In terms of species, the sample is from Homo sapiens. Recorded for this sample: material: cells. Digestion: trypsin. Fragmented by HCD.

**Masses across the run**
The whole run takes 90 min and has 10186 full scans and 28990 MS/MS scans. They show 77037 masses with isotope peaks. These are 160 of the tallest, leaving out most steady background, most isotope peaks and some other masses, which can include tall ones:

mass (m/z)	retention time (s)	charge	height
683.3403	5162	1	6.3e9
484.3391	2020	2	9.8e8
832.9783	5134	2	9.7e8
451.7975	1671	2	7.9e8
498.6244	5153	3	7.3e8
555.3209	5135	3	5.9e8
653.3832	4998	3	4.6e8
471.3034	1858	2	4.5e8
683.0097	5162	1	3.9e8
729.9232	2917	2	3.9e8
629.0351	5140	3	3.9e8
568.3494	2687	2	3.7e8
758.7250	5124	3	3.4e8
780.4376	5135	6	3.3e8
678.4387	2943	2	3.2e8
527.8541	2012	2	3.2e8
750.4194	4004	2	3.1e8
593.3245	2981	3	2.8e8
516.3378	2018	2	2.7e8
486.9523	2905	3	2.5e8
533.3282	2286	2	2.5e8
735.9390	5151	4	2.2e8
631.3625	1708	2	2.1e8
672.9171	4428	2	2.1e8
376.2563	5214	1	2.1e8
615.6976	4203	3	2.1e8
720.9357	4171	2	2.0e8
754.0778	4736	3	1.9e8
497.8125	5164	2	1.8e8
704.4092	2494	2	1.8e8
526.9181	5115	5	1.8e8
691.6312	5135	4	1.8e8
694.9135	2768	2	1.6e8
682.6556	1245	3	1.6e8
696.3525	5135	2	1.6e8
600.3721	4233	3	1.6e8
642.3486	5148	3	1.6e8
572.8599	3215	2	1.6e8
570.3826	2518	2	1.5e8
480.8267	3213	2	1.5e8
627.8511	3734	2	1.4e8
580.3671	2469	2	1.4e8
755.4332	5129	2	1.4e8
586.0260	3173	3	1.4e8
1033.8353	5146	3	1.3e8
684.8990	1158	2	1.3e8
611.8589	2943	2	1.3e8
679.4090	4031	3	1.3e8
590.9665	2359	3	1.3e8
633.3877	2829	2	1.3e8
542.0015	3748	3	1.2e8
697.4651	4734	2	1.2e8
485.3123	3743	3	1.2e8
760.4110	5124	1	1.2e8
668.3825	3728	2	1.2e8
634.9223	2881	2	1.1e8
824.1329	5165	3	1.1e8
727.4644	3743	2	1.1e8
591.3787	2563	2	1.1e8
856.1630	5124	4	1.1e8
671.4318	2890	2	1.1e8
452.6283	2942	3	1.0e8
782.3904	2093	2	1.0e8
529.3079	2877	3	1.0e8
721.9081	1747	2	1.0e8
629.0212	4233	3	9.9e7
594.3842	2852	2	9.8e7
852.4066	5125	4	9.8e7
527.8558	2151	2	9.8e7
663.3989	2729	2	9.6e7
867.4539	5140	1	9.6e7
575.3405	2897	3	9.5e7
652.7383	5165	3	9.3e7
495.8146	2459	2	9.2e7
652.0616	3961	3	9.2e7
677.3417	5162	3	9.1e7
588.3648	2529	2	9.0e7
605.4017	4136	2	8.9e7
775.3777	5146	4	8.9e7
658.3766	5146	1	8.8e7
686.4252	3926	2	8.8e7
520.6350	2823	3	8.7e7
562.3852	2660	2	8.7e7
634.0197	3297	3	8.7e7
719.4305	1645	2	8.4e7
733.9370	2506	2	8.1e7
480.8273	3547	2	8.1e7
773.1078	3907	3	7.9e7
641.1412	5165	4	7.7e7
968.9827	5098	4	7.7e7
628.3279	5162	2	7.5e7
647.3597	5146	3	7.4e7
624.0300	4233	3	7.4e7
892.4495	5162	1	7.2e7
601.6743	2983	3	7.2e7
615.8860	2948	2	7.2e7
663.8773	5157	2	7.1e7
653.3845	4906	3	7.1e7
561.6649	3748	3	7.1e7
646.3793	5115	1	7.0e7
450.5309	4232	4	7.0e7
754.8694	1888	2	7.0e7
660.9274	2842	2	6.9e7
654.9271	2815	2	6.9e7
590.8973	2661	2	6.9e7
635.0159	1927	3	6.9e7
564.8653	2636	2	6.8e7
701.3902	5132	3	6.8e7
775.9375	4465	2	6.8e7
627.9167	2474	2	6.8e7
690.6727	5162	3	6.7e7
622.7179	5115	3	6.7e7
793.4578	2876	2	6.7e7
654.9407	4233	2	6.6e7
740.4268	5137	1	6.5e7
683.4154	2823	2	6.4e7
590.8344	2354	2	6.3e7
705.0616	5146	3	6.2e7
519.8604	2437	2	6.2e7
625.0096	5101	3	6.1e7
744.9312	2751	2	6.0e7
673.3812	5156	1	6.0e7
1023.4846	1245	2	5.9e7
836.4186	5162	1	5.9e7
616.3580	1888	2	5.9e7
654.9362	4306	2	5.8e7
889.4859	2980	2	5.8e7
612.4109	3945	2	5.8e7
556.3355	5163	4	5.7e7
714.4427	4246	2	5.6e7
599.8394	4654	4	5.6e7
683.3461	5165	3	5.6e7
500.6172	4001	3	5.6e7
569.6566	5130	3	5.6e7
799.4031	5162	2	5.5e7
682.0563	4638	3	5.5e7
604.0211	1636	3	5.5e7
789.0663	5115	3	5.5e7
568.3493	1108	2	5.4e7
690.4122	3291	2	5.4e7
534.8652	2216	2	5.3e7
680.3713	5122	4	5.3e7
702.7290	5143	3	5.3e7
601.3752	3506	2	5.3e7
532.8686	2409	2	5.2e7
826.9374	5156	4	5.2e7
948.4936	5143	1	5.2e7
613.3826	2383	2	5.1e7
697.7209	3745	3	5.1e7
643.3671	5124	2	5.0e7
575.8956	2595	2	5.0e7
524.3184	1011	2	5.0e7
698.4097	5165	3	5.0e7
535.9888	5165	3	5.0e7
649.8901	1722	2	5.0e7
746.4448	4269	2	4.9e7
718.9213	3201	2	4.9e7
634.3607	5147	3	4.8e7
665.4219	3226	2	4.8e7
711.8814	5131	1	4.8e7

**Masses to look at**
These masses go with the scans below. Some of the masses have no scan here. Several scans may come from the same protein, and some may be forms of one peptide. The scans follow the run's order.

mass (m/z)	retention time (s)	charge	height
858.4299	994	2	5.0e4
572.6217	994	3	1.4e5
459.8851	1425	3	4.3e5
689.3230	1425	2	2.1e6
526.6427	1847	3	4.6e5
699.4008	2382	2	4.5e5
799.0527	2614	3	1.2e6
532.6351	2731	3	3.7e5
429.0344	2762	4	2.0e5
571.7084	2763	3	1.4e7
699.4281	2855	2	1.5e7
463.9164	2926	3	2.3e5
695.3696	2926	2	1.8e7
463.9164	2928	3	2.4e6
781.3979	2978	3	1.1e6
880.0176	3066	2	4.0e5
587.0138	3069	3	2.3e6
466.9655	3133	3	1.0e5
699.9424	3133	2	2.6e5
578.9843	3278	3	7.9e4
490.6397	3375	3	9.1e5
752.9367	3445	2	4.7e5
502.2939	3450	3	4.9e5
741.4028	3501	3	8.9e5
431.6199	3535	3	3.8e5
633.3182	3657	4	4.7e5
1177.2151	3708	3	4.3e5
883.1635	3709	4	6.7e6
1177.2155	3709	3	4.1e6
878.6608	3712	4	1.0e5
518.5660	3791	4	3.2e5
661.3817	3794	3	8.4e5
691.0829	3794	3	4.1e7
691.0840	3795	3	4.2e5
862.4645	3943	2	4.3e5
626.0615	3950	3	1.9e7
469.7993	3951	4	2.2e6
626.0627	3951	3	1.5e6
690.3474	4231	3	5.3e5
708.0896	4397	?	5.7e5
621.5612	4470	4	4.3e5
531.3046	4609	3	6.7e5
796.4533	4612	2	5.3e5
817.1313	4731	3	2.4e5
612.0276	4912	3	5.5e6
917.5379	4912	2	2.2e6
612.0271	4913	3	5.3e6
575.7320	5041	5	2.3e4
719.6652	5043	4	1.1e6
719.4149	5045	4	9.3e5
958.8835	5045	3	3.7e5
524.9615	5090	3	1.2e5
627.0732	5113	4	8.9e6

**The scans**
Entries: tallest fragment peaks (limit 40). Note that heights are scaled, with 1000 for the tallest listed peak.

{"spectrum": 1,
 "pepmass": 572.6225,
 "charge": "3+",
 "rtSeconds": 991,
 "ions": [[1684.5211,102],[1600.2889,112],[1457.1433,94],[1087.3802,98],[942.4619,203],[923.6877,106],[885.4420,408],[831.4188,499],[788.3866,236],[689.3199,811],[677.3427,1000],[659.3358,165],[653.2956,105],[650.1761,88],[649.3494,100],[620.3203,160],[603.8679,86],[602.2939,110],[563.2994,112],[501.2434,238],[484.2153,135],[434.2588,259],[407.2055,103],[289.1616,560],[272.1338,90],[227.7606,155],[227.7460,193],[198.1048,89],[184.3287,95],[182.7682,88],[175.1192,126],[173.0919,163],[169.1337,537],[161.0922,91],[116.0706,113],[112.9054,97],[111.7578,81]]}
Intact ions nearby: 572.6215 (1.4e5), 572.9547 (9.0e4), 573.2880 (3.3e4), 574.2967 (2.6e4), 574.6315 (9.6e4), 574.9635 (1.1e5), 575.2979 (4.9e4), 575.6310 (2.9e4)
Best candidate: (tmtpro)-EEGGPGPVSTPDNR - confident
Fragment annotation: 175.1192 y1, 272.1338 y2-NH3, 289.1616 y2, 434.2588 b1, 484.2153 y4-NH3, 501.2434 y4, 563.2994 b2, 602.2939 y5, 620.3203 b3, 649.3494 a4, 659.3358 b4-H2O, 677.3427 b4, 689.3199 y6, 788.3866 y7, 831.4188 b6, 885.4420 y8, 942.4619 y9

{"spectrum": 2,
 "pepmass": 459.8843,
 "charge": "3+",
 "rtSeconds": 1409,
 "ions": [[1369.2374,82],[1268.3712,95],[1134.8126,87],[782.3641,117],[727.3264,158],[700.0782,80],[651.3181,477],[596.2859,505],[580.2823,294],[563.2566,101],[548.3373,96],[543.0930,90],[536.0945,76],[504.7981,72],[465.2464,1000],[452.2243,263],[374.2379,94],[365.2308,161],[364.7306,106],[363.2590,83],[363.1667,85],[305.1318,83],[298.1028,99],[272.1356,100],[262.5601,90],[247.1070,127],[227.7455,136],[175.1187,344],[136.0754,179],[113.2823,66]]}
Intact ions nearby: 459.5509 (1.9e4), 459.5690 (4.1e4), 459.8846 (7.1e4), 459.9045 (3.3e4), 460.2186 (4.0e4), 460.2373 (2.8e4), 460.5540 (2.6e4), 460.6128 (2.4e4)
Best candidate: (tmtpro)-C(cam)MMAQYNR - confident
Fragment annotation: 136.0754 immonium Y, 175.1187 y1, 272.1356 y2-NH3, 363.1667 int. AQY, 452.2243 y3, 465.2464 b1, 563.2566 y4-NH3, 580.2823 y4, 596.2859 b2, 651.3181 y5, 727.3264 b3, 782.3641 y6

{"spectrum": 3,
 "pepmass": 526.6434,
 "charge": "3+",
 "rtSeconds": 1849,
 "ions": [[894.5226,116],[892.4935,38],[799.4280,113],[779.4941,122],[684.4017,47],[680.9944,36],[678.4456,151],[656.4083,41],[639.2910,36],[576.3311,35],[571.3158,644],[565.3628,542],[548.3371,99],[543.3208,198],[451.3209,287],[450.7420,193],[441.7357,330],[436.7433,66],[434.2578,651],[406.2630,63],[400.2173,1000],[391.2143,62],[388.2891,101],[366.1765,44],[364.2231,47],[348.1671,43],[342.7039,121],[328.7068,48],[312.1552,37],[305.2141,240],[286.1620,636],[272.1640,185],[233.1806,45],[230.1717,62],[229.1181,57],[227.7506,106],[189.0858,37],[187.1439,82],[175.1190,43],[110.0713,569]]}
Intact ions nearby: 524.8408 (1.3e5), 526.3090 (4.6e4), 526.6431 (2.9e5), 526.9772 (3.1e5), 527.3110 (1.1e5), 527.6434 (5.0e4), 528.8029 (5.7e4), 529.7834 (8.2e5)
Best candidate: (tmtpro)-EHLDTLNK(tmtpro) - confident
Fragment annotation: 110.0713 immonium H, 229.1181 int. LD, 286.1620 b2²⁺, 305.2141 whole tag, 342.7039 b3²⁺, 366.1765 int. HLD, 391.2143 b4-H2O²⁺, 400.2173 b4²⁺, 406.2630 a1, 434.2578 b1, 441.7357 b5-H2O²⁺, 450.7420 b5²⁺, 451.3209 y1, 543.3208 a2, 548.3371 y2-NH3, 565.3628 y2, 571.3158 b2, 656.4083 a3, 678.4456 y3, 684.4017 b3, 779.4941 y4, 799.4280 b4, 894.5226 y5

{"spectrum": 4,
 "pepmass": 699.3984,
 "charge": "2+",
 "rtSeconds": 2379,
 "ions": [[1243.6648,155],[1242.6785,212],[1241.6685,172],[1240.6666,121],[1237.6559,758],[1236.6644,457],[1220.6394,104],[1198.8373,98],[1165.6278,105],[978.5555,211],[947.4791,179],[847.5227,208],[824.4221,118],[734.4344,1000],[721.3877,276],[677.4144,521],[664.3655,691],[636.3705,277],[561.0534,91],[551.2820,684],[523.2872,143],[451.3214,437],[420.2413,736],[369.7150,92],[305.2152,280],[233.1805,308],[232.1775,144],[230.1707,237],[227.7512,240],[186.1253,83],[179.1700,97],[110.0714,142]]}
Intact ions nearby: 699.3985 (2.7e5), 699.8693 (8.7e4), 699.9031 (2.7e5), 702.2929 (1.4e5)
Best candidate: (tmtpro)-DMIGPEK(tmtpro) - confident
Fragment annotation: 305.2152 whole tag, 420.2413 b1, 451.3214 y1, 523.2872 a2, 551.2820 b2, 636.3705 a3, 664.3655 b3, 677.4144 y3, 721.3877 b4, 734.4344 y4, 847.5227 y5, 947.4791 b6, 978.5555 y6

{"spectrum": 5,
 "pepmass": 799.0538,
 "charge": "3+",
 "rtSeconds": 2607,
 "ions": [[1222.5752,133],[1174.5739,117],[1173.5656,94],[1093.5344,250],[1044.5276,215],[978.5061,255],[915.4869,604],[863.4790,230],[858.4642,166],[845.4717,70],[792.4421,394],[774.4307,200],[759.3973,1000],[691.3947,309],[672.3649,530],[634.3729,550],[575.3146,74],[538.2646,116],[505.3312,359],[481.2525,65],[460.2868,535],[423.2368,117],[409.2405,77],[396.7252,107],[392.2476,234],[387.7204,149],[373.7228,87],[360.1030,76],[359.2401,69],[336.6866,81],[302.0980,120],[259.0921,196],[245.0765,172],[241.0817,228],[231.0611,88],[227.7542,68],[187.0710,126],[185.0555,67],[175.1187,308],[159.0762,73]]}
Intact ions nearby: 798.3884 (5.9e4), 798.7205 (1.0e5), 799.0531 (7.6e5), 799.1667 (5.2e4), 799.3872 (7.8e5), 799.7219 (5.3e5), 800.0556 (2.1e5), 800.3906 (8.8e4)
Best candidate: (tmtpro)-SIEGTADDEEEGVSPDTAIR - confident
Fragment annotation: 159.0762 int. GT, 175.1187 y1, 187.0710 int. EG, 231.0611 int. DD, 241.0817 int. EE-H2O, 245.0765 int. DE, 259.0921 int. EE, 302.0980 int. ADD, 336.6866 y6²⁺, 359.2401 y3, 360.1030 int. DDE, 392.2476 b1, 460.2868 y4, 505.3312 b2, 575.3146 y5, 634.3729 b3, 672.3649 y6, 691.3947 b4, 759.3973 y7, 774.4307 b5-H2O, 792.4421 b5, 845.4717 b6-H2O, 858.4642 y8, 863.4790 b6, 915.4869 y9, 978.5061 b7, 1044.5276 y10, 1093.5344 b8, 1173.5656 y11, 1174.5739 y11+i, 1222.5752 b9

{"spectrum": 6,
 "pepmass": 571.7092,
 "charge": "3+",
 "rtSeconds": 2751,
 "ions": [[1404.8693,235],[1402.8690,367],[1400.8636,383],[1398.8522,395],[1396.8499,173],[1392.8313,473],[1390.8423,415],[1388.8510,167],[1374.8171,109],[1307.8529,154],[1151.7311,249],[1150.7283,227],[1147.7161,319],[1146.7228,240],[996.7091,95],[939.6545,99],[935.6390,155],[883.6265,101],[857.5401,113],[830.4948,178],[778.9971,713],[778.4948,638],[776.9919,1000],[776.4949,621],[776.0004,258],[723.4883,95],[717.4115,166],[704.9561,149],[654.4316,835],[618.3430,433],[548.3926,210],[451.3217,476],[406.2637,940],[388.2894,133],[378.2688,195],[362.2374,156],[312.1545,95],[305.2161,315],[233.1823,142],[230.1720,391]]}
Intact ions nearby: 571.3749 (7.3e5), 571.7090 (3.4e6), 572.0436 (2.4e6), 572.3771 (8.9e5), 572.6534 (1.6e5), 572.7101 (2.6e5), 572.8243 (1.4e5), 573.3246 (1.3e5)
Best candidate: (tmtpro)-TPDVLK(tmtpro)K(tmtpro) - confident
Fragment annotation: 305.2161 whole tag, 312.1545 int. PDV, 378.2688 a1, 406.2637 b1, 451.3217 y1, 548.3926 y4²⁺, 618.3430 b3, 654.4316 y6²⁺, 717.4115 b4, 830.4948 b5, 857.5401 int. PDVLK(tmtpro), 883.6265 y2, 996.7091 y3, 1307.8529 y6

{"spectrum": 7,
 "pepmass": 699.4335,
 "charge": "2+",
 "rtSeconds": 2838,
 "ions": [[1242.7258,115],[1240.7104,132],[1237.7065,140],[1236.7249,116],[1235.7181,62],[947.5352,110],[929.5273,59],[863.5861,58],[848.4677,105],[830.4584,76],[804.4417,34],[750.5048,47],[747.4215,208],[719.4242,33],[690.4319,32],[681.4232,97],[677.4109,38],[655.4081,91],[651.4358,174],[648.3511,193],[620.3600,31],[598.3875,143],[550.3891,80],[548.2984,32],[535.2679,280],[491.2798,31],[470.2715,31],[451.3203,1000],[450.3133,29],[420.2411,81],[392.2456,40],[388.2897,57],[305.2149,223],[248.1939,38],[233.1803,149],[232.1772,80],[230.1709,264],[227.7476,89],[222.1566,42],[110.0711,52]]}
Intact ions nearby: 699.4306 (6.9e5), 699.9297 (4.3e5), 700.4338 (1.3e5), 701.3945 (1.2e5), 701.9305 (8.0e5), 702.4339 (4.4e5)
Best candidate: (tmtpro)-DDLVTVK(tmtpro) - probable
Fragment annotation: 305.2149 whole tag, 392.2456 a1, 420.2411 b1, 451.3203 y1, 535.2679 b2, 550.3891 y2, 620.3600 a3, 648.3511 b3, 651.4358 y3, 719.4242 a4, 747.4215 b4, 750.5048 y4, 830.4584 b5-H2O, 848.4677 b5, 863.5861 y5, 929.5273 b6-H2O, 947.5352 b6

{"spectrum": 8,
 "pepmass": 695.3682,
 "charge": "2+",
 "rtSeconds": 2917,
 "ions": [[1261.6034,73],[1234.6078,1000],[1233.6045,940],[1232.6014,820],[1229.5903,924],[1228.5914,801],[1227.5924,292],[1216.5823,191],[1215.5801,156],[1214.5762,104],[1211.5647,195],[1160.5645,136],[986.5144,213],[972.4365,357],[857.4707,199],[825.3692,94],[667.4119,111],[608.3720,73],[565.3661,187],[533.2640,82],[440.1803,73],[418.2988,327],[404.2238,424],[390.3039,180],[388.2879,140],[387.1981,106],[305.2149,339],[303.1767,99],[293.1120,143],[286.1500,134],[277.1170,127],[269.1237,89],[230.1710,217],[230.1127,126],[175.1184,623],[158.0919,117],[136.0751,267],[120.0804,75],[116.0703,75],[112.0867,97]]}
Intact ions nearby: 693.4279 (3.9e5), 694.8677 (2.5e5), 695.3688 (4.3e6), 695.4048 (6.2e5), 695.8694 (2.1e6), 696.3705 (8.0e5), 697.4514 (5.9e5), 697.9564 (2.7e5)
Best candidate: (tmtpro)-IFEYETQR - confident
Fragment annotation: 112.0867 immonium R-NH3, 120.0804 immonium F, 136.0751 immonium Y, 158.0919 y1-NH3, 175.1184 y1, 286.1500 y2-NH3, 303.1767 y2, 305.2149 whole tag, 387.1981 y3-NH3, 390.3039 a1, 404.2238 y3, 418.2988 b1, 440.1803 int. FEY, 533.2640 y4, 565.3661 b2, 825.3692 y6, 857.4707 b4, 972.4365 y7, 986.5144 b5

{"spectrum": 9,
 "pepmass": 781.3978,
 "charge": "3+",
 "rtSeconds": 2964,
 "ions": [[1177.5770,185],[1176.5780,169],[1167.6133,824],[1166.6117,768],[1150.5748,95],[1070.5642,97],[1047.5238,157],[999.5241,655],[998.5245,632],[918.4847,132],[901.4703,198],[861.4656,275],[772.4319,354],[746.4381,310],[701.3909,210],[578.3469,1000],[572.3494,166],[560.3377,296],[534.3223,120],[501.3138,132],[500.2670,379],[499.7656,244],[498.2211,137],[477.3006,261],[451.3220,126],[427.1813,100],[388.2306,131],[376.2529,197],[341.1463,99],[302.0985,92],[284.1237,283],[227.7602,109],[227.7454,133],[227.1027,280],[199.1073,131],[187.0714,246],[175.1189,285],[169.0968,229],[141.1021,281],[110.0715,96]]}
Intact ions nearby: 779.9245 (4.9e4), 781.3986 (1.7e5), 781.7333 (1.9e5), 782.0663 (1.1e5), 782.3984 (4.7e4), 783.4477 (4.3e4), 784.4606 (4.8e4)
Best candidate: (tmtpro)-ATTPADGEEPAPEAEALAAAR - confident
Fragment annotation: 141.1021 int. PA-CO, 169.0968 int. PA, 175.1189 y1, 187.0714 int. AD, 199.1073 int. TP, 227.1027 int. EP, 284.1237 int. PAD, 302.0985 int. DGE, 341.1463 int. PADG, 376.2529 b1, 388.2306 y4, 427.1813 int. EEPA, 477.3006 b2, 498.2211 int. PEAEA, 499.7656 y10²⁺, 501.3138 y5, 560.3377 b3-H2O, 572.3494 y6, 578.3469 b3, 701.3909 y7, 746.4381 b5, 772.4319 y8, 861.4656 b6, 901.4703 y9, 918.4847 b7, 998.5245 y10, 999.5241 y10+i, 1047.5238 b8, 1166.6117 y12, 1167.6133 y12+i, 1176.5780 b9, 1177.5770 b9+i

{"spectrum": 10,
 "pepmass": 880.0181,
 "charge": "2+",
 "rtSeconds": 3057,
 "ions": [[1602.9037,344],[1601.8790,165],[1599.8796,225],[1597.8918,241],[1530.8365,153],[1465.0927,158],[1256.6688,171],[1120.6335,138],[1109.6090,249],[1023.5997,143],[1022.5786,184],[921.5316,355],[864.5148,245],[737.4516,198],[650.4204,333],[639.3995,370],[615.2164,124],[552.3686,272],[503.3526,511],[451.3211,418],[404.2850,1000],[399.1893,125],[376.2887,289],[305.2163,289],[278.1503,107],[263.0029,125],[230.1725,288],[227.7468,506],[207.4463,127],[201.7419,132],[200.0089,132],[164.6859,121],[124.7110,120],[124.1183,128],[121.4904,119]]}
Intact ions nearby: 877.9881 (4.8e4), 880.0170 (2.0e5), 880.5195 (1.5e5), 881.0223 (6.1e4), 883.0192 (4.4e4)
Best candidate: (tmtpro)-VVFSTGPQSTK(tmtpro) - confident
Fragment annotation: 305.2163 whole tag, 376.2887 a1, 404.2850 b1, 451.3211 y1, 503.3526 b2, 552.3686 y2, 639.3995 y3, 650.4204 b3, 737.4516 b4, 864.5148 y5, 921.5316 y6, 1022.5786 y7, 1109.6090 y8, 1120.6335 b8

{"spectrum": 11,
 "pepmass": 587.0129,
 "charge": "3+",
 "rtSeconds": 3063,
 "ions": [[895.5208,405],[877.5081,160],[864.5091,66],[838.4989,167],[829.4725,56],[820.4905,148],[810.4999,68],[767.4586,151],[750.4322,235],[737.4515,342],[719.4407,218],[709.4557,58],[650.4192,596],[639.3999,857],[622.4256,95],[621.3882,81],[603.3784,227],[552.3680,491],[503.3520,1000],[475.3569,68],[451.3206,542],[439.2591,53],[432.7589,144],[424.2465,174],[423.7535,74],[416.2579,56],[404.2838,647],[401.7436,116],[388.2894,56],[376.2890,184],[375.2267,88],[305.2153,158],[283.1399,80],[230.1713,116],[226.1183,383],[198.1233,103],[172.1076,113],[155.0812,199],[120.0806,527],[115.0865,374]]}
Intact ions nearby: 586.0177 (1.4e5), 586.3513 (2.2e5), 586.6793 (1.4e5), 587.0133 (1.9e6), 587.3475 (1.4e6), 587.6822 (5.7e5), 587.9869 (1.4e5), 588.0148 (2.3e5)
The same neutral mass as scan 10, at another charge and at about the same time. The peaks in common include scan 10's b1, b2, b3, b4, y1, y2, y3 and y5.
Best candidate: (tmtpro)-VVFSTGPQSTK(tmtpro) - confident
Fragment annotation: 120.0806 immonium F, 155.0812 int. GP, 198.1233 int. PQ-CO, 226.1183 int. PQ, 283.1399 int. GPQ, 305.2153 whole tag, 375.2267 y4-H2O²⁺, 376.2890 a1, 404.2838 b1, 423.7535 y5-H2O²⁺, 424.2465 y5-NH3²⁺, 432.7589 y5²⁺, 451.3206 y1, 475.3569 a2, 503.3520 b2, 552.3680 y2, 621.3882 y3-H2O, 622.4256 a3, 639.3999 y3, 650.4192 b3, 709.4557 a4, 719.4407 b4-H2O, 737.4515 b4, 750.4322 y4-NH3, 767.4586 y4, 810.4999 a5, 820.4905 b5-H2O, 838.4989 b5, 864.5091 y5, 877.5081 b6-H2O, 895.5208 b6

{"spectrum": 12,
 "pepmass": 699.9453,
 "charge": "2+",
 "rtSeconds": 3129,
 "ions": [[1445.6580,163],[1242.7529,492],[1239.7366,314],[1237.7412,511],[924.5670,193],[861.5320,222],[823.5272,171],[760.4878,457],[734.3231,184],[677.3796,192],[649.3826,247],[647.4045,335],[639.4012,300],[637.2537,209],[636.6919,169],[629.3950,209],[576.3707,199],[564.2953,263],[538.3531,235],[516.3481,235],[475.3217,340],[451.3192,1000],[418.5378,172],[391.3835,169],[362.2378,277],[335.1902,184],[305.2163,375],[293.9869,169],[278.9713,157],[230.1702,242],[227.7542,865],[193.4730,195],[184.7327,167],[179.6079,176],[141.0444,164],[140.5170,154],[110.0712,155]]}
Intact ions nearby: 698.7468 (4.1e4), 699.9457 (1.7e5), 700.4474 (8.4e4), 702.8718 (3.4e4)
Best candidate: (tmtpro)-GITALTSK(tmtpro) - confident
Fragment annotation: 305.2163 whole tag, 362.2378 b1, 451.3192 y1, 475.3217 b2, 538.3531 y2, 576.3707 b3, 629.3950 b4-H2O, 639.4012 y3, 647.4045 b4, 760.4878 b5, 823.5272 y5, 861.5320 b6, 924.5670 y6

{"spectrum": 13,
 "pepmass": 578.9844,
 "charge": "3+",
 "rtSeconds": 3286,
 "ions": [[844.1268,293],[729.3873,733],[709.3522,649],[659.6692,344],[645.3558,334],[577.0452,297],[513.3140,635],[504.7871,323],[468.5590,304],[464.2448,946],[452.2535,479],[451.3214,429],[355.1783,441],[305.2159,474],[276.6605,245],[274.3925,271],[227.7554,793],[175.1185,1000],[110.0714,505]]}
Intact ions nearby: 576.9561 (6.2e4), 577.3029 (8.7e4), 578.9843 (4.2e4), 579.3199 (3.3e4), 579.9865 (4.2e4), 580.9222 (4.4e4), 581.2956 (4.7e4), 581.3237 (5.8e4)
Best candidate: (tmtpro)-M(ox)QELALSEGALPR - probable
Fragment annotation: 175.1185 y1, 305.2159 whole tag, 452.2535 b1, 513.3140 y5, 645.3558 b3-CH4SO, 709.3522 b3, 729.3873 y7

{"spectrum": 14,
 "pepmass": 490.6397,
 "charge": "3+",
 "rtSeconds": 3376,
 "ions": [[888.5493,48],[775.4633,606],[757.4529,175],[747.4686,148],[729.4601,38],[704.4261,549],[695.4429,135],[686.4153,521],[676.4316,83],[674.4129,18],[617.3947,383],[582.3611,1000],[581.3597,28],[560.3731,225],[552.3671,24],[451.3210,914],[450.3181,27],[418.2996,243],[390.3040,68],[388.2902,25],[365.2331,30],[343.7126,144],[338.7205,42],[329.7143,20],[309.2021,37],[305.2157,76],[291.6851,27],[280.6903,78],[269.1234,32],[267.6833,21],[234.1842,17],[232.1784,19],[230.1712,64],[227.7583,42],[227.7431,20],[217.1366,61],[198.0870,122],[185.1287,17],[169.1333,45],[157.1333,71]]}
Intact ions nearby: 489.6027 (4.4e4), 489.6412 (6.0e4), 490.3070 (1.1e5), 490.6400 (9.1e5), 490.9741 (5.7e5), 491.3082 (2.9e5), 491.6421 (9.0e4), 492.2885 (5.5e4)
Best candidate: (tmtpro)-LAAGSAIMK(tmtpro) - confident
Fragment annotation: 157.1333 int. AI-CO, 185.1287 int. AI, 291.6851 y2²⁺, 305.2157 whole tag, 390.3040 a1, 418.2996 b1, 451.3210 y1, 560.3731 b3, 582.3611 y2, 617.3947 b4, 676.4316 a5, 686.4153 b5-H2O, 695.4429 y3, 704.4261 b5, 747.4686 a6, 757.4529 b6-H2O, 775.4633 b6, 888.5493 b7

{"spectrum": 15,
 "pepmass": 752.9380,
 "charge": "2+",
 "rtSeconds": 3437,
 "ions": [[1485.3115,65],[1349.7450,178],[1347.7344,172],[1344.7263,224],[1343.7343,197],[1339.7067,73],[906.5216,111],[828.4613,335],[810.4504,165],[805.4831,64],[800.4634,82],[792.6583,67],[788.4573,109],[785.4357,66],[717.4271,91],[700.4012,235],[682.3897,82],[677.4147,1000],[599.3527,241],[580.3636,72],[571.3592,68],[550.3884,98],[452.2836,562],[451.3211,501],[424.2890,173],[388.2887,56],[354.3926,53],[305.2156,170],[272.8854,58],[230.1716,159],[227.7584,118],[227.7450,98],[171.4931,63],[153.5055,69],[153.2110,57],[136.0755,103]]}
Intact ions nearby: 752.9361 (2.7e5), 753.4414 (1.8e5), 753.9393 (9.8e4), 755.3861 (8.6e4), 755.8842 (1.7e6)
Best candidate: (tmtpro)-FFTQPEK(tmtpro) - confident
Fragment annotation: 305.2156 whole tag, 424.2890 a1, 451.3211 y1, 452.2836 b1, 571.3592 a2, 580.3636 y2, 599.3527 b2, 677.4147 y3, 682.3897 b3-H2O, 700.4012 b3, 800.4634 a4, 805.4831 y4, 810.4504 b4-H2O, 828.4613 b4, 906.5216 y5

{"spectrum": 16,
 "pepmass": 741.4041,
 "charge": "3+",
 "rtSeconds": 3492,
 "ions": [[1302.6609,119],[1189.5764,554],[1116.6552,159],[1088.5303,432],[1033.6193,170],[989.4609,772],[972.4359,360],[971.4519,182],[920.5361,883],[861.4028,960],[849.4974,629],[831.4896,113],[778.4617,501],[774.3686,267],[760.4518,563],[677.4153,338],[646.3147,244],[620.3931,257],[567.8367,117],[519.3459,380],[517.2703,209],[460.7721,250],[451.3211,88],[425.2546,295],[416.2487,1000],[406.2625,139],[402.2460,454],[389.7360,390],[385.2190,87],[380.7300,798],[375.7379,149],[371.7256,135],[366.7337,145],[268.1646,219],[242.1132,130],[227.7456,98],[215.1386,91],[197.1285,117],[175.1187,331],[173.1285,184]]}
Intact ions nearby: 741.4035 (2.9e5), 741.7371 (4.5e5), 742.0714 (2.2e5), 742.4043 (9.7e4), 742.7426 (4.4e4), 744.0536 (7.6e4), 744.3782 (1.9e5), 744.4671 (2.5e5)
Best candidate: (tmtpro)-TLTGTAALTVQSQEDNLR - confident
Fragment annotation: 175.1187 y1, 197.1285 int. LT-H2O, 215.1386 int. LT, 385.2190 y3-NH3, 402.2460 y3, 406.2625 b1, 517.2703 y4, 519.3459 b2, 620.3931 b3, 646.3147 y5, 677.4153 b4, 760.4518 b5-H2O, 774.3686 y6, 778.4617 b5, 831.4896 b6-H2O, 849.4974 b6, 861.4028 y7, 920.5361 b7, 971.4519 y8-H2O, 972.4359 y8-NH3, 989.4609 y8, 1033.6193 b8, 1088.5303 y9, 1116.6552 b9-H2O, 1189.5764 y10, 1302.6609 y11

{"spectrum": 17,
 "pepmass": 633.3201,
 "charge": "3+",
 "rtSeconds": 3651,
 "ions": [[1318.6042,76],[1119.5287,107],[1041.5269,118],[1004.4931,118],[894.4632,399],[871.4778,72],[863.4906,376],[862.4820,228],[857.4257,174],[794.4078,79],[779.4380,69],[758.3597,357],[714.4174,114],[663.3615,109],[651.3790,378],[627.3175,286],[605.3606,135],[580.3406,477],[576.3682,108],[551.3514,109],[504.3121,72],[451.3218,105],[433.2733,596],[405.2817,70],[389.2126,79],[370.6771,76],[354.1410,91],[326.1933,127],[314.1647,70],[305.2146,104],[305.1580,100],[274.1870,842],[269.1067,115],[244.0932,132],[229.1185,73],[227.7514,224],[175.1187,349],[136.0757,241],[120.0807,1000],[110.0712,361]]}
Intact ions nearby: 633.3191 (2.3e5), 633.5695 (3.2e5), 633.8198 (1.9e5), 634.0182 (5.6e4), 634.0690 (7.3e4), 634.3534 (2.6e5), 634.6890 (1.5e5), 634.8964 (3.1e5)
Best candidate: (tmtpro)-QFAQDFVMHTDVR - probable
Fragment annotation: 110.0712 immonium H, 120.0807 immonium F, 175.1187 y1, 244.0932 int. QD, 269.1067 int. MH, 274.1870 y2, 305.1580 y5-H2O²⁺, 305.2146 whole tag, 314.1647 y5²⁺, 354.1410 int. HTD, 370.6771 y6-H2O²⁺, 389.2126 y3, 405.2817 a1, 433.2733 b1, 580.3406 b2, 627.3175 y5, 651.3790 b3, 758.3597 y6, 779.4380 b4, 857.4257 y7, 894.4632 b5, 1004.4931 y8, 1041.5269 b6, 1119.5287 y9, 1318.6042 y11

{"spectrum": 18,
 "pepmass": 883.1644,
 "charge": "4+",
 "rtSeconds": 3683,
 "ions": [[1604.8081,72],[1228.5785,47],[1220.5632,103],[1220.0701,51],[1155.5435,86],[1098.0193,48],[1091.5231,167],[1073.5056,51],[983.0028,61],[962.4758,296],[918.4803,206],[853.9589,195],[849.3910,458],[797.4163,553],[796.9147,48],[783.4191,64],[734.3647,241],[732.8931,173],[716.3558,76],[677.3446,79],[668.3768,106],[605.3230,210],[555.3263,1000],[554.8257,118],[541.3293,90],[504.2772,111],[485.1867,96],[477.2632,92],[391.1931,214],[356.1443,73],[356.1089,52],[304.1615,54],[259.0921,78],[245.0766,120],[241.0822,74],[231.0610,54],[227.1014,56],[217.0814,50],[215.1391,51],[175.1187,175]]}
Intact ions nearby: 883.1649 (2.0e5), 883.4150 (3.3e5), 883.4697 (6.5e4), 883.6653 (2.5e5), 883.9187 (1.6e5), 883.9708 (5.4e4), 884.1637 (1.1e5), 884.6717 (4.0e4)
Best candidate: (tmtpro)-GDAEK(tmtpro)PEEELEEDDDEELDETLSER - confident
Fragment annotation: 175.1187 y1, 215.1391 int. TL, 217.0814 int. SE, 227.1014 int. PE, 231.0610 int. DD, 241.0822 int. EE-H2O, 245.0766 int. ED, 259.0921 int. EE, 304.1615 y2, 356.1443 int. PEE, 391.1931 y3, 477.2632 b2, 485.1867 int. PEEE, 504.2772 y4, 555.3263 b5²⁺, 605.3230 y5, 668.3768 b7²⁺, 677.3446 b4, 716.3558 y6-H2O, 732.8931 b8²⁺, 734.3647 y6, 797.4163 b9²⁺, 849.3910 y7, 853.9589 b10²⁺, 918.4803 b11²⁺, 962.4758 y8, 983.0028 b12²⁺, 1073.5056 y9-H2O, 1091.5231 y9, 1098.0193 b14²⁺, 1155.5435 b15²⁺, 1220.0701 b16²⁺, 1220.5632 y10

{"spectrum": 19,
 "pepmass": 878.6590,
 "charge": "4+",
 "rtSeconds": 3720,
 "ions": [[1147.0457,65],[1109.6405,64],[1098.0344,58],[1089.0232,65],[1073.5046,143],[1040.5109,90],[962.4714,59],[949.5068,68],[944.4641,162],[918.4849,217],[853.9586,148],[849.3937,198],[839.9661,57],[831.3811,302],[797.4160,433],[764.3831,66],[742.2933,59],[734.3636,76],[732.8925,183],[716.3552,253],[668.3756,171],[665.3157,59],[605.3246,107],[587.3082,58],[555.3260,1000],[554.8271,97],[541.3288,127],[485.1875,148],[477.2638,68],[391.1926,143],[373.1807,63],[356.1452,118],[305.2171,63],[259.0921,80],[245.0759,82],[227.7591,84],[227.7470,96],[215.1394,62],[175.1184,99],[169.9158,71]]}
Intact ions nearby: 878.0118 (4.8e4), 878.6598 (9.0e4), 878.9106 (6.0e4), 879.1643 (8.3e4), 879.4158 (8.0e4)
Best candidate: none found

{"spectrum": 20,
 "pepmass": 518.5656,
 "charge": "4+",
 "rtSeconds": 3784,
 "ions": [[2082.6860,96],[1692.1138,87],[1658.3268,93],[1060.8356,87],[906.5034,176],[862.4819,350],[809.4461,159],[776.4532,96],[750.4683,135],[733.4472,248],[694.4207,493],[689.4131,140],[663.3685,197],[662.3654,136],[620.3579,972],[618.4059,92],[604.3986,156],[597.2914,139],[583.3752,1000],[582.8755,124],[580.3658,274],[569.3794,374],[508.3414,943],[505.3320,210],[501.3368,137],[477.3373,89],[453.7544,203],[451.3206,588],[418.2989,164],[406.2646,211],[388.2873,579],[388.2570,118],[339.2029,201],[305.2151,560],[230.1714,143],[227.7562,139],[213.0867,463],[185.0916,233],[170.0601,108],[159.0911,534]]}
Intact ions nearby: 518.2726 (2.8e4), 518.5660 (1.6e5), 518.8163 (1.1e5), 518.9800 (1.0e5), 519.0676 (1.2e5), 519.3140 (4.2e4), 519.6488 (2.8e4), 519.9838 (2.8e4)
Best candidate: (tmtpro)-TVDLK(tmtpro)PDWGK(tmtpro) - confident
Fragment annotation: 159.0911 immonium W, 185.0916 int. PD-CO, 213.0867 int. PD, 305.2151 whole tag, 339.2029 y3-NH3²⁺, 406.2646 b1, 451.3206 y1, 453.7544 y5²⁺, 477.3373 a2, 505.3320 b2, 508.3414 y2, 583.3752 b5²⁺, 620.3579 b3, 689.4131 b7²⁺, 694.4207 y3, 733.4472 b4, 809.4461 y4, 906.5034 y5

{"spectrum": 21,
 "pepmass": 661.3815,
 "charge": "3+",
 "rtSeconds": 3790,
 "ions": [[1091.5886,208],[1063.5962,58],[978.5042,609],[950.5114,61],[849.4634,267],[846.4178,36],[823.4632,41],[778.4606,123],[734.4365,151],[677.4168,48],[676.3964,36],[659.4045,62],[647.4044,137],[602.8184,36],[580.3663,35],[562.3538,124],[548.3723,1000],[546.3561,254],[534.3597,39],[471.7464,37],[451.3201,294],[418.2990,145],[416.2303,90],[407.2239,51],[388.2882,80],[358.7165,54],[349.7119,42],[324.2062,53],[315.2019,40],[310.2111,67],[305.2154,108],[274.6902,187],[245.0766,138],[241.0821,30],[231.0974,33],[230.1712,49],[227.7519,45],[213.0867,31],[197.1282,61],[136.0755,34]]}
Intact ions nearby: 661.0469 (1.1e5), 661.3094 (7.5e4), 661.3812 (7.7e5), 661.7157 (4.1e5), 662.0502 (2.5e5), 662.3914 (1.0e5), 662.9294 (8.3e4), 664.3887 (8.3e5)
Best candidate: (tmtpro)-LQTSDELLTEPK(tmtpro) - confident
Fragment annotation: 213.0867 int. TE-H2O, 231.0974 int. TE, 245.0766 int. DE, 274.6902 y2²⁺, 305.2154 whole tag, 418.2990 b1, 451.3201 y1, 546.3561 b2, 548.3723 y2, 647.4044 b3, 659.4045 y3-H2O, 677.4168 y3, 734.4365 b4, 778.4606 y4, 849.4634 b5, 950.5114 a6, 978.5042 b6, 1063.5962 a7, 1091.5886 b7

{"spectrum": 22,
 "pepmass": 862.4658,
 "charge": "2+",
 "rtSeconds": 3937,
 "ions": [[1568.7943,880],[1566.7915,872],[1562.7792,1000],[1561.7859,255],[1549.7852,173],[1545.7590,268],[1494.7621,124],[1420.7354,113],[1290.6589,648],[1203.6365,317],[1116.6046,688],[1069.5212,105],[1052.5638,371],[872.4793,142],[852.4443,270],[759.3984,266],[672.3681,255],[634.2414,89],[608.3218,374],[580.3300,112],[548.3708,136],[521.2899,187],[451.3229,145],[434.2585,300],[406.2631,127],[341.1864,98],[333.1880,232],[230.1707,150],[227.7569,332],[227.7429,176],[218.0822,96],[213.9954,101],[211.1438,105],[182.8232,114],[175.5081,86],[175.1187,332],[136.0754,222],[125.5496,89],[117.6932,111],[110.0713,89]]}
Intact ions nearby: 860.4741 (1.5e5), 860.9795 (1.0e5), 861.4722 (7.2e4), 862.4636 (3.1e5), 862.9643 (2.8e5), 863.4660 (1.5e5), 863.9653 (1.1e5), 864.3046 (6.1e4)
Best candidate: (tmtpro)-ESSPFLSPLEASR - confident
Fragment annotation: 175.1187 y1, 211.1438 int. PL, 333.1880 y3, 406.2631 a1, 434.2585 b1, 521.2899 b2, 580.3300 a3, 608.3218 b3, 672.3681 y6, 759.3984 y7, 852.4443 b5, 872.4793 y8, 1052.5638 b7, 1116.6046 y10, 1203.6365 y11, 1290.6589 y12

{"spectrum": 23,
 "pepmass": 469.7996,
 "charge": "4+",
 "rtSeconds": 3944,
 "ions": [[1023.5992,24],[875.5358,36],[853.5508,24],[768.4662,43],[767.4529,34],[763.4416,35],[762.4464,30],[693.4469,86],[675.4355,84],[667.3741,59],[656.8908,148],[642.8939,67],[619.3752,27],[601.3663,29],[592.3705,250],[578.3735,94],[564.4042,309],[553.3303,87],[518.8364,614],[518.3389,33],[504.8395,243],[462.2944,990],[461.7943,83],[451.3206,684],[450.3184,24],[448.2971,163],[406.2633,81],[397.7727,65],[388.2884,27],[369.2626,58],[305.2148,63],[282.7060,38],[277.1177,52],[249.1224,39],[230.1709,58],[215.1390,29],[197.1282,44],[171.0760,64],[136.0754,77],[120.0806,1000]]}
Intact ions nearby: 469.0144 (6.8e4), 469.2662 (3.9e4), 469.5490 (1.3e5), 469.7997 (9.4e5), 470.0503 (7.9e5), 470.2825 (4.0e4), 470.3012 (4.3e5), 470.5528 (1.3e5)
Best candidate: (tmtpro)-K(tmtpro)GEIFELK(tmtpro) - confident
Fragment annotation: 120.0806 immonium F, 249.1224 int. FE-CO, 277.1177 int. FE, 282.7060 y2²⁺, 305.2148 whole tag, 369.2626 b1²⁺, 397.7727 b2²⁺, 451.3206 y1, 462.2944 b3²⁺, 518.8364 b4²⁺, 564.4042 y2, 592.3705 b5²⁺, 656.8908 b6²⁺, 675.4355 y3-H2O, 693.4469 y3

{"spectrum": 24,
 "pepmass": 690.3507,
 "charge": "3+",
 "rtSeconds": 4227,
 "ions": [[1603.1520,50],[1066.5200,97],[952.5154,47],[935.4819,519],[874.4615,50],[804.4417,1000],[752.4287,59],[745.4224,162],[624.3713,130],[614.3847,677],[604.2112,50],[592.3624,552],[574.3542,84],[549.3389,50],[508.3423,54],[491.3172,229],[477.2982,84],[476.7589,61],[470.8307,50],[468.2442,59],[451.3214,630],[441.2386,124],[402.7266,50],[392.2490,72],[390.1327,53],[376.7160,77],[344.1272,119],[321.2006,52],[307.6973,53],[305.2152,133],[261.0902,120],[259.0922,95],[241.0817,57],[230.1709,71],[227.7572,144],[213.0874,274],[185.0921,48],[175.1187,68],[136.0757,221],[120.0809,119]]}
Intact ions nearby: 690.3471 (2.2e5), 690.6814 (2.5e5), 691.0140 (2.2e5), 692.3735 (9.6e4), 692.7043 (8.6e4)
Best candidate: (tmtpro)-SVTPDMMEEMYK(tmtpro) - probable
Fragment annotation: 136.0757 immonium Y, 185.0921 int. PD-CO, 213.0874 int. PD, 241.0817 int. EE-H2O, 259.0922 int. EE, 261.0902 int. ME, 305.2152 whole tag, 307.6973 y2²⁺, 344.1272 int. PDM, 390.1327 int. MEE, 392.2490 b1, 451.3214 y1, 491.3172 b2, 574.3542 b3-H2O, 592.3624 b3, 604.2112 int. PDMME, 614.3847 y2, 745.4224 y3, 804.4417 b5, 874.4615 y4, 935.4819 b6, 1066.5200 b7

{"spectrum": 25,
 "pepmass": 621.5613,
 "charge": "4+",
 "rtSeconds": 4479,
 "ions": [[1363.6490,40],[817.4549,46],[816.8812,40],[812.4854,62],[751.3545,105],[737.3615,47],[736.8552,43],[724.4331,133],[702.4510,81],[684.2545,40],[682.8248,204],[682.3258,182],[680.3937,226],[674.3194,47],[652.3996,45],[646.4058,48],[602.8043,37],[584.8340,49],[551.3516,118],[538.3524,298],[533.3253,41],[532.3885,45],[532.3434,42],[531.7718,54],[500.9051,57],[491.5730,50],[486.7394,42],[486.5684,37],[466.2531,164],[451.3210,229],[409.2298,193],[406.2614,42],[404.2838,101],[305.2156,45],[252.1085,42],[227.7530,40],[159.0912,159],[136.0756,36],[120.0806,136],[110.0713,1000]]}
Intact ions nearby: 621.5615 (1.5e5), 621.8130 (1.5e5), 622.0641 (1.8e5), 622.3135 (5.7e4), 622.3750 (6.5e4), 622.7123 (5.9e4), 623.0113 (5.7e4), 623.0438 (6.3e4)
Best candidate: (tmtpro)-VFEHNMWDHMQWSK(tmtpro) - confident
Fragment annotation: 110.0713 immonium H, 120.0806 immonium F, 159.0912 immonium W, 252.1085 int. HN, 305.2156 whole tag, 404.2838 b1, 409.2298 b4²⁺, 451.3210 y1, 466.2531 b5²⁺, 500.9051 b9³⁺, 531.7718 b6²⁺, 538.3524 y2, 551.3516 b2, 652.3996 a3, 680.3937 b3, 682.3258 b8²⁺, 682.8248 b8²⁺+i, 724.4331 y3, 817.4549 b4, 1363.6490 b8

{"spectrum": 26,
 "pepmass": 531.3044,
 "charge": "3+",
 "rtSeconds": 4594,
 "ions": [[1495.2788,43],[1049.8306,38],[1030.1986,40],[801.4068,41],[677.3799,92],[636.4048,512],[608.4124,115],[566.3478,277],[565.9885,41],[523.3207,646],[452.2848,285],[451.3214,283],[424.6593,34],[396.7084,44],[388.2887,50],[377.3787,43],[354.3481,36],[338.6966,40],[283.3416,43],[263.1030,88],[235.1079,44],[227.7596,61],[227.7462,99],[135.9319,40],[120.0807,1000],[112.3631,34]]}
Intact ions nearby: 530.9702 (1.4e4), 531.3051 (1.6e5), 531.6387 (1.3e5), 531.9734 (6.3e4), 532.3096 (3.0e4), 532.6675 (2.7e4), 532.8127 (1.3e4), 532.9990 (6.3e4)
Best candidate: (tmtpro)-FALFDQDK(tmtpro) - probable
Fragment annotation: 120.0807 immonium F, 235.1079 int. FD-CO, 263.1030 int. FD, 396.7084 y4-NH3²⁺, 451.3214 y1, 452.2848 b1, 523.3207 b2, 566.3478 y2, 608.4124 a3, 636.4048 b3, 677.3799 y3-NH3

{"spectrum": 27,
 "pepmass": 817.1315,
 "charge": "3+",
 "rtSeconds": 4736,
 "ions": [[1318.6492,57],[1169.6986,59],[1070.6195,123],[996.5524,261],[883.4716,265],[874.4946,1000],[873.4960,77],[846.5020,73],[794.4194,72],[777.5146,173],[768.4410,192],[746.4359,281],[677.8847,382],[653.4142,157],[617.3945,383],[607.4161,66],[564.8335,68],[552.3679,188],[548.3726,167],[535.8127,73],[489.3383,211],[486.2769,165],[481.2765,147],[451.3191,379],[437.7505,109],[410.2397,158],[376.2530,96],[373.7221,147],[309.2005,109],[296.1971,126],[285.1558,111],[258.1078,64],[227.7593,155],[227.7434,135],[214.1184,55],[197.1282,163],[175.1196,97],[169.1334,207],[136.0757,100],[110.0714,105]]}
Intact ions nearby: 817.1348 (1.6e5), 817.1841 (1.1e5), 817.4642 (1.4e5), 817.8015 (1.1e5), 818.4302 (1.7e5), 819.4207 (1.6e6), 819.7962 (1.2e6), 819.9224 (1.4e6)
Best candidate: (tmtpro)-ALQEQPVVNAVIDDTTK(tmtpro) - confident
Fragment annotation: 169.1334 int. PV-CO, 197.1282 int. PV, 214.1184 int. VN, 258.1078 int. QE, 285.1558 int. VNA, 296.1971 int. PVV, 376.2530 b1, 410.2397 int. PVVN, 451.3191 y1, 481.2765 int. PVVNA, 489.3383 b2, 552.3679 y2, 617.3945 b3, 653.4142 y3, 746.4359 b4, 768.4410 y4, 846.5020 a5, 874.4946 b5, 883.4716 y5, 996.5524 y6, 1070.6195 b7, 1169.6986 b8

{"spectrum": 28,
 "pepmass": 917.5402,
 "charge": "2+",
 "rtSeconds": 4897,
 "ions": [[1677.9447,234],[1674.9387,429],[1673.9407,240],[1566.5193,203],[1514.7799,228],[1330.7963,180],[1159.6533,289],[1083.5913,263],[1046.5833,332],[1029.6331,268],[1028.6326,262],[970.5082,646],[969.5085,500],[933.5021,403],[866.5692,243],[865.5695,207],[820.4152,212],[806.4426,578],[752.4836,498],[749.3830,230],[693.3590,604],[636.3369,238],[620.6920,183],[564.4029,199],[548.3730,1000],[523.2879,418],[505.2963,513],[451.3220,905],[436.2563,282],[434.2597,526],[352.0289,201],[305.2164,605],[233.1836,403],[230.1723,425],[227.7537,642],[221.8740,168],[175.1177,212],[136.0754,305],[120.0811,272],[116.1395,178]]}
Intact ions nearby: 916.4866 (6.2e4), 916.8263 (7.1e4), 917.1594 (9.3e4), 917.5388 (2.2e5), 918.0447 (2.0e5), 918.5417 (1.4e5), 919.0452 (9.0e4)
Best candidate: (tmtpro)-EAMGIYISTLK(tmtpro) - confident
Fragment annotation: 136.0754 immonium Y, 305.2164 whole tag, 434.2597 b1, 451.3220 y1, 505.2963 b2, 564.4029 y2, 636.3369 b3, 693.3590 b4, 752.4836 y4, 806.4426 b5, 865.5695 y5, 969.5085 b6, 1028.6326 y6, 1029.6331 y6+i

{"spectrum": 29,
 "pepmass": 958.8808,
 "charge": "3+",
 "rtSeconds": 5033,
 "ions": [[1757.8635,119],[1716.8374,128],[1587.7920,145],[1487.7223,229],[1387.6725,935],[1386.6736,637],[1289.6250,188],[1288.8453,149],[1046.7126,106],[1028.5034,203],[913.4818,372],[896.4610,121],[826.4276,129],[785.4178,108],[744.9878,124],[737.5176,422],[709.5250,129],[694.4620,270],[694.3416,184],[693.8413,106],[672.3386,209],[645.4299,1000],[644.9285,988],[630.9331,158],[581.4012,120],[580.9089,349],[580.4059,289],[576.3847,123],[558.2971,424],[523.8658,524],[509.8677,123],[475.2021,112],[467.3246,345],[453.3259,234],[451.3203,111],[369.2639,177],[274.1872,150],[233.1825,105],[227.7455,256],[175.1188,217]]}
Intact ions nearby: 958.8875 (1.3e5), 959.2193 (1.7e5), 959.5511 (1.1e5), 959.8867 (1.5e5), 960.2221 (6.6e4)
Best candidate: (tmtpro)-K(tmtpro)PVILEVTPGGFDQINPATNR - confident
Fragment annotation: 175.1188 y1, 369.2639 b1²⁺, 467.3246 b3²⁺, 523.8658 b4²⁺, 558.2971 y5, 580.4059 b5²⁺, 580.9089 b5²⁺+i, 644.9285 b6²⁺, 645.4299 b6²⁺+i, 672.3386 y6, 693.8413 y13²⁺, 694.4620 b7²⁺, 709.5250 a1, 737.5176 b1, 744.9878 b8²⁺, 785.4178 y7, 896.4610 y8-NH3, 913.4818 y8, 1028.5034 y9, 1046.7126 b4, 1288.8453 b6, 1289.6250 y12, 1386.6736 y13, 1387.6725 y13+i, 1487.7223 y14

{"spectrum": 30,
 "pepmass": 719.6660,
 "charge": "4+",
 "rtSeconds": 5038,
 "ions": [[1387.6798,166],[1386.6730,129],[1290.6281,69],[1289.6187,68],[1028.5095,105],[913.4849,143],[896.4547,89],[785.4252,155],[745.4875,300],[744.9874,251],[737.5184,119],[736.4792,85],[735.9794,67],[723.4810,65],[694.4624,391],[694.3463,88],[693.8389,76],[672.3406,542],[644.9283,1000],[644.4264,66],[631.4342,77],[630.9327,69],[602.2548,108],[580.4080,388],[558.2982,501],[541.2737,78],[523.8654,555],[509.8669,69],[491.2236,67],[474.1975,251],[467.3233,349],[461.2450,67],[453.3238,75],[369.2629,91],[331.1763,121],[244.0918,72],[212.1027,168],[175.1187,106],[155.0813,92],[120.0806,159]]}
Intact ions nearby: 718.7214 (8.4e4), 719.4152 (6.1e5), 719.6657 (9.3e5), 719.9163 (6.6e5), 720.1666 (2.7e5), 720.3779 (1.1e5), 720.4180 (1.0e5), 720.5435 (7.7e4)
Best candidate: (tmtpro)-K(tmtpro)PVILEVTPGGFDQINPATNR selected as M+1 - confident
Fragment annotation: 120.0806 immonium F, 155.0813 int. PG, 175.1187 y1, 212.1027 int. NP, 244.0918 int. DQ, 369.2629 b1²⁺, 461.2450 y4, 467.3233 b3²⁺, 474.1975 int. PGGFD, 523.8654 b4²⁺, 541.2737 y5-NH3, 558.2982 y5, 580.4080 b5²⁺, 602.2548 int. PGGFDQ, 644.9283 b6²⁺, 672.3406 y6, 693.8389 y13²⁺, 694.3463 y13²⁺+i, 694.4624 b7²⁺, 735.9794 b8-H2O²⁺, 736.4792 b8-NH3²⁺, 737.5184 b1, 744.9874 b8²⁺, 745.4875 b8²⁺+i, 785.4252 y7, 896.4547 y8-NH3, 913.4849 y8, 1028.5095 y9, 1289.6187 y12, 1290.6281 y12+i, 1386.6730 y13, 1387.6798 y13+i

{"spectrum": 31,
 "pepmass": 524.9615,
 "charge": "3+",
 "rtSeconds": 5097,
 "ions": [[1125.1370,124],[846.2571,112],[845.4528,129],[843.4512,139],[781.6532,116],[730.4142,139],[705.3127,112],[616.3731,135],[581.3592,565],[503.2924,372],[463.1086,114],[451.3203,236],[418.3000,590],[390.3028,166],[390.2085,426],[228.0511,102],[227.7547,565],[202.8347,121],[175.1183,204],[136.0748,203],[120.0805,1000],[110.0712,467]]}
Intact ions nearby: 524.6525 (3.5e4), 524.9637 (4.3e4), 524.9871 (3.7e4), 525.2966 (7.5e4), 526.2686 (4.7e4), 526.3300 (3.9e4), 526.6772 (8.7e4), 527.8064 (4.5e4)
Best candidate: (tmtpro)-LYFDNLLSQR - confident
Fragment annotation: 120.0805 immonium F, 136.0748 immonium Y, 175.1183 y1, 390.2085 y3, 390.3028 a1, 418.3000 b1, 503.2924 y4, 581.3592 b2, 616.3731 y5, 730.4142 y6, 843.4512 b4, 845.4528 y7

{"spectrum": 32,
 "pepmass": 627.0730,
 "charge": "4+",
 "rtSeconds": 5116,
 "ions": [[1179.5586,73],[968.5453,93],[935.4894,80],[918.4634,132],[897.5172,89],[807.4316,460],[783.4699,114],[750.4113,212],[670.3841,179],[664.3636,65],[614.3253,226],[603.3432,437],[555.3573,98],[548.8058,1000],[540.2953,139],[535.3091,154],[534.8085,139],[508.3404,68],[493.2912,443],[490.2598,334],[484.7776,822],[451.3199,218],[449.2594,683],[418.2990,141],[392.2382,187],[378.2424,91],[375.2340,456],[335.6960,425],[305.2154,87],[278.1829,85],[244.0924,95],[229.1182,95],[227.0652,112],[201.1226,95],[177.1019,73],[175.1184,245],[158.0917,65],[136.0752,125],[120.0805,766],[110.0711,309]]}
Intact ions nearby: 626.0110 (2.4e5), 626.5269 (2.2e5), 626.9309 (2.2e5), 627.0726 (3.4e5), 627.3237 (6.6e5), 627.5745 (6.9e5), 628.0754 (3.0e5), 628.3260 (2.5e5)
Best candidate: (tmtpro)-LHDINAQMVEDQGFLDSLR - confident
Fragment annotation: 110.0711 immonium H, 120.0805 immonium F, 158.0917 y1-NH3, 175.1184 y1, 201.1226 int. SL, 229.1182 int. DI, 244.0924 int. DQ, 278.1829 b2²⁺, 305.2154 whole tag, 335.6960 b3²⁺, 375.2340 y3, 392.2382 b4²⁺, 418.2990 b1, 449.2594 b5²⁺, 484.7776 b6²⁺, 490.2598 y4, 540.2953 b7-NH3²⁺, 548.8058 b7²⁺, 555.3573 b2, 603.3432 y5, 614.3253 b8²⁺, 670.3841 b3, 750.4113 y6, 783.4699 b4, 807.4316 y7, 897.5172 b5, 918.4634 y16²⁺, 935.4894 y8, 968.5453 b6, 1179.5586 y10

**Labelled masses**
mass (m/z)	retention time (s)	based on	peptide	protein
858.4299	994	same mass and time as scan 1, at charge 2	(tmtpro)-EEGGPGPVSTPDNR	RNF40
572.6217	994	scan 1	(tmtpro)-EEGGPGPVSTPDNR	RNF40
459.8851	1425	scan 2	(tmtpro)-C(cam)MMAQYNR	STIP1
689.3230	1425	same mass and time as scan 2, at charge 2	(tmtpro)-C(cam)MMAQYNR	STIP1
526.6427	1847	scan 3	(tmtpro)-EHLDTLNK(tmtpro)	SMC6
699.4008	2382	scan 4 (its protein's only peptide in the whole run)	(tmtpro)-DMIGPEK(tmtpro)	ENOSF1 (rests on one peptide)
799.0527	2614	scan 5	(tmtpro)-SIEGTADDEEEGVSPDTAIR	PDS5A
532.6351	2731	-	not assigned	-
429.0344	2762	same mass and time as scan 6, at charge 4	(tmtpro)-TPDVLK(tmtpro)K(tmtpro)	STIP1
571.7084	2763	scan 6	(tmtpro)-TPDVLK(tmtpro)K(tmtpro)	STIP1
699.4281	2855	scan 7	(tmtpro)-DDLVTVK(tmtpro)	DLST
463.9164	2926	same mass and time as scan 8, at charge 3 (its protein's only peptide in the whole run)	(tmtpro)-IFEYETQR	EMD (rests on one peptide)
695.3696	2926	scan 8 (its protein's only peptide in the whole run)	(tmtpro)-IFEYETQR	EMD (rests on one peptide)
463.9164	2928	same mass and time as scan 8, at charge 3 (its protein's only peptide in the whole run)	(tmtpro)-IFEYETQR	EMD (rests on one peptide)
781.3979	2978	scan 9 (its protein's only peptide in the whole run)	(tmtpro)-ATTPADGEEPAPEAEALAAAR	TP53RK (rests on one peptide)
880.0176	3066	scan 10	(tmtpro)-VVFSTGPQSTK(tmtpro)	PRMT3
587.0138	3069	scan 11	(tmtpro)-VVFSTGPQSTK(tmtpro)	PRMT3
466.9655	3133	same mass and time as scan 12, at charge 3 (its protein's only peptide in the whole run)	(tmtpro)-GITALTSK(tmtpro)	AP4E1 (rests on one peptide)
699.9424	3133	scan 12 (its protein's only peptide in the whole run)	(tmtpro)-GITALTSK(tmtpro)	AP4E1 (rests on one peptide)
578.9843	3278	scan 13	(tmtpro)-M(ox)QELALSEGALPR	DNAJC13
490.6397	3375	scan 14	(tmtpro)-LAAGSAIMK(tmtpro)	PDS5A
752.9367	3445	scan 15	(tmtpro)-FFTQPEK(tmtpro)	PDS5A
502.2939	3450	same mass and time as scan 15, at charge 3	(tmtpro)-FFTQPEK(tmtpro)	PDS5A
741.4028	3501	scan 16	(tmtpro)-TLTGTAALTVQSQEDNLR	LTA4H
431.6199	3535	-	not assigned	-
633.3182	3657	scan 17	(tmtpro)-QFAQDFVMHTDVR	PRMT3
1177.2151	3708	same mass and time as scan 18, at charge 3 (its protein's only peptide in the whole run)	(tmtpro)-GDAEK(tmtpro)PEEELEEDDDEELDETLSER	TOMM22 (rests on one peptide)
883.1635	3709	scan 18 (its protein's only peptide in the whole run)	(tmtpro)-GDAEK(tmtpro)PEEELEEDDDEELDETLSER	TOMM22 (rests on one peptide)
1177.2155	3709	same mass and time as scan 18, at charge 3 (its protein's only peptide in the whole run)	(tmtpro)-GDAEK(tmtpro)PEEELEEDDDEELDETLSER	TOMM22 (rests on one peptide)
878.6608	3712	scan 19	not assigned	-
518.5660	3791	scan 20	(tmtpro)-TVDLK(tmtpro)PDWGK(tmtpro)	STIP1
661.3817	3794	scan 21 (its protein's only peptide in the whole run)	(tmtpro)-LQTSDELLTEPK(tmtpro)	RINT1 (rests on one peptide)
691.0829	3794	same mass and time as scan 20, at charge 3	(tmtpro)-TVDLK(tmtpro)PDWGK(tmtpro)	STIP1
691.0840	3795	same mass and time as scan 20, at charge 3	(tmtpro)-TVDLK(tmtpro)PDWGK(tmtpro)	STIP1
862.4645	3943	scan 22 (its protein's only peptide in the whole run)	(tmtpro)-ESSPFLSPLEASR	SLC12A4 (rests on one peptide)
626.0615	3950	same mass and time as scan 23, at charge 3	(tmtpro)-K(tmtpro)GEIFELK(tmtpro)	AP2B1 (or a close relative)
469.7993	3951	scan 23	(tmtpro)-K(tmtpro)GEIFELK(tmtpro)	AP2B1 (or a close relative)
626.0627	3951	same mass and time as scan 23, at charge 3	(tmtpro)-K(tmtpro)GEIFELK(tmtpro)	AP2B1 (or a close relative)
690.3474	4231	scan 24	(tmtpro)-SVTPDMMEEMYK(tmtpro)	RPL5
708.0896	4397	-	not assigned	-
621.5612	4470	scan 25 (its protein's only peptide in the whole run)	(tmtpro)-VFEHNMWDHMQWSK(tmtpro)	METTL8 (rests on one peptide)
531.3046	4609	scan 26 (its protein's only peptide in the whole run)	(tmtpro)-FALFDQDK(tmtpro)	CPNE2 (rests on one peptide)
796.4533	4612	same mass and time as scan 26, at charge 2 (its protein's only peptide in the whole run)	(tmtpro)-FALFDQDK(tmtpro)	CPNE2 (rests on one peptide)
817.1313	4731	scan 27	(tmtpro)-ALQEQPVVNAVIDDTTK(tmtpro)	DLST
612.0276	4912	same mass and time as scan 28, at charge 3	(tmtpro)-EAMGIYISTLK(tmtpro)	AHSA1
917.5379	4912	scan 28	(tmtpro)-EAMGIYISTLK(tmtpro)	AHSA1
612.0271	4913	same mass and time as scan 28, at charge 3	(tmtpro)-EAMGIYISTLK(tmtpro)	AHSA1
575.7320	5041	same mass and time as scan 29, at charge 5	(tmtpro)-K(tmtpro)PVILEVTPGGFDQINPATNR	DNAJC13
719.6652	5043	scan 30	(tmtpro)-K(tmtpro)PVILEVTPGGFDQINPATNR selected as M+1	DNAJC13
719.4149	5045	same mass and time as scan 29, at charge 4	(tmtpro)-K(tmtpro)PVILEVTPGGFDQINPATNR	DNAJC13
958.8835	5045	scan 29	(tmtpro)-K(tmtpro)PVILEVTPGGFDQINPATNR	DNAJC13
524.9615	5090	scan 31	(tmtpro)-LYFDNLLSQR	SMC6
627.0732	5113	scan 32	(tmtpro)-LHDINAQMVEDQGFLDSLR	AP2B1

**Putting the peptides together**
- Scans 2, 6 and 20: 3 peptides of Stress-induced-phosphoprotein 1 (STIP1, P31948). These scans cover residues 64-73, 332-338 and 471-478 of its 543 residues.
- Scans 3 and 31: 2 peptides of Structural maintenance of chromosomes protein 6 (SMC6, Q96SB8). These scans cover residues 824-831 and 943-952 of its 1091 residues.
- Scans 5, 14 and 15: 3 peptides of Sister chromatid cohesion protein PDS5 homolog A (PDS5A, Q29RF7). These scans cover residues 638-657, 890-898 and 1107-1113 of its 1337 residues.
- Scans 7 and 27: 2 peptides of Dihydrolipoyllysine-residue succinyltransferase component of 2-oxoglutarate dehydrogenase complex, mitochondrial (DLST, P36957). These scans cover residues 68-74 and 291-307 of its 453 residues.
- Scans 10, 11 and 17: 2 peptides of Protein arginine N-methyltransferase 3 (PRMT3, O60678). These scans cover residues 188-200 and 467-477 of its 531 residues.
- Scans 13, 29 and 30: 2 peptides of DnaJ homolog subfamily C member 13 (DNAJC13, O75165). These scans cover residues 126-146 and 600-612 of its 2243 residues.
- Scans 23 and 32: 2 peptides of AP-2 complex subunit beta (AP2B1, P63010). These scans cover residues 12-19 and 148-166 of its 937 residues. 1 of the peptides could also come from a close relative.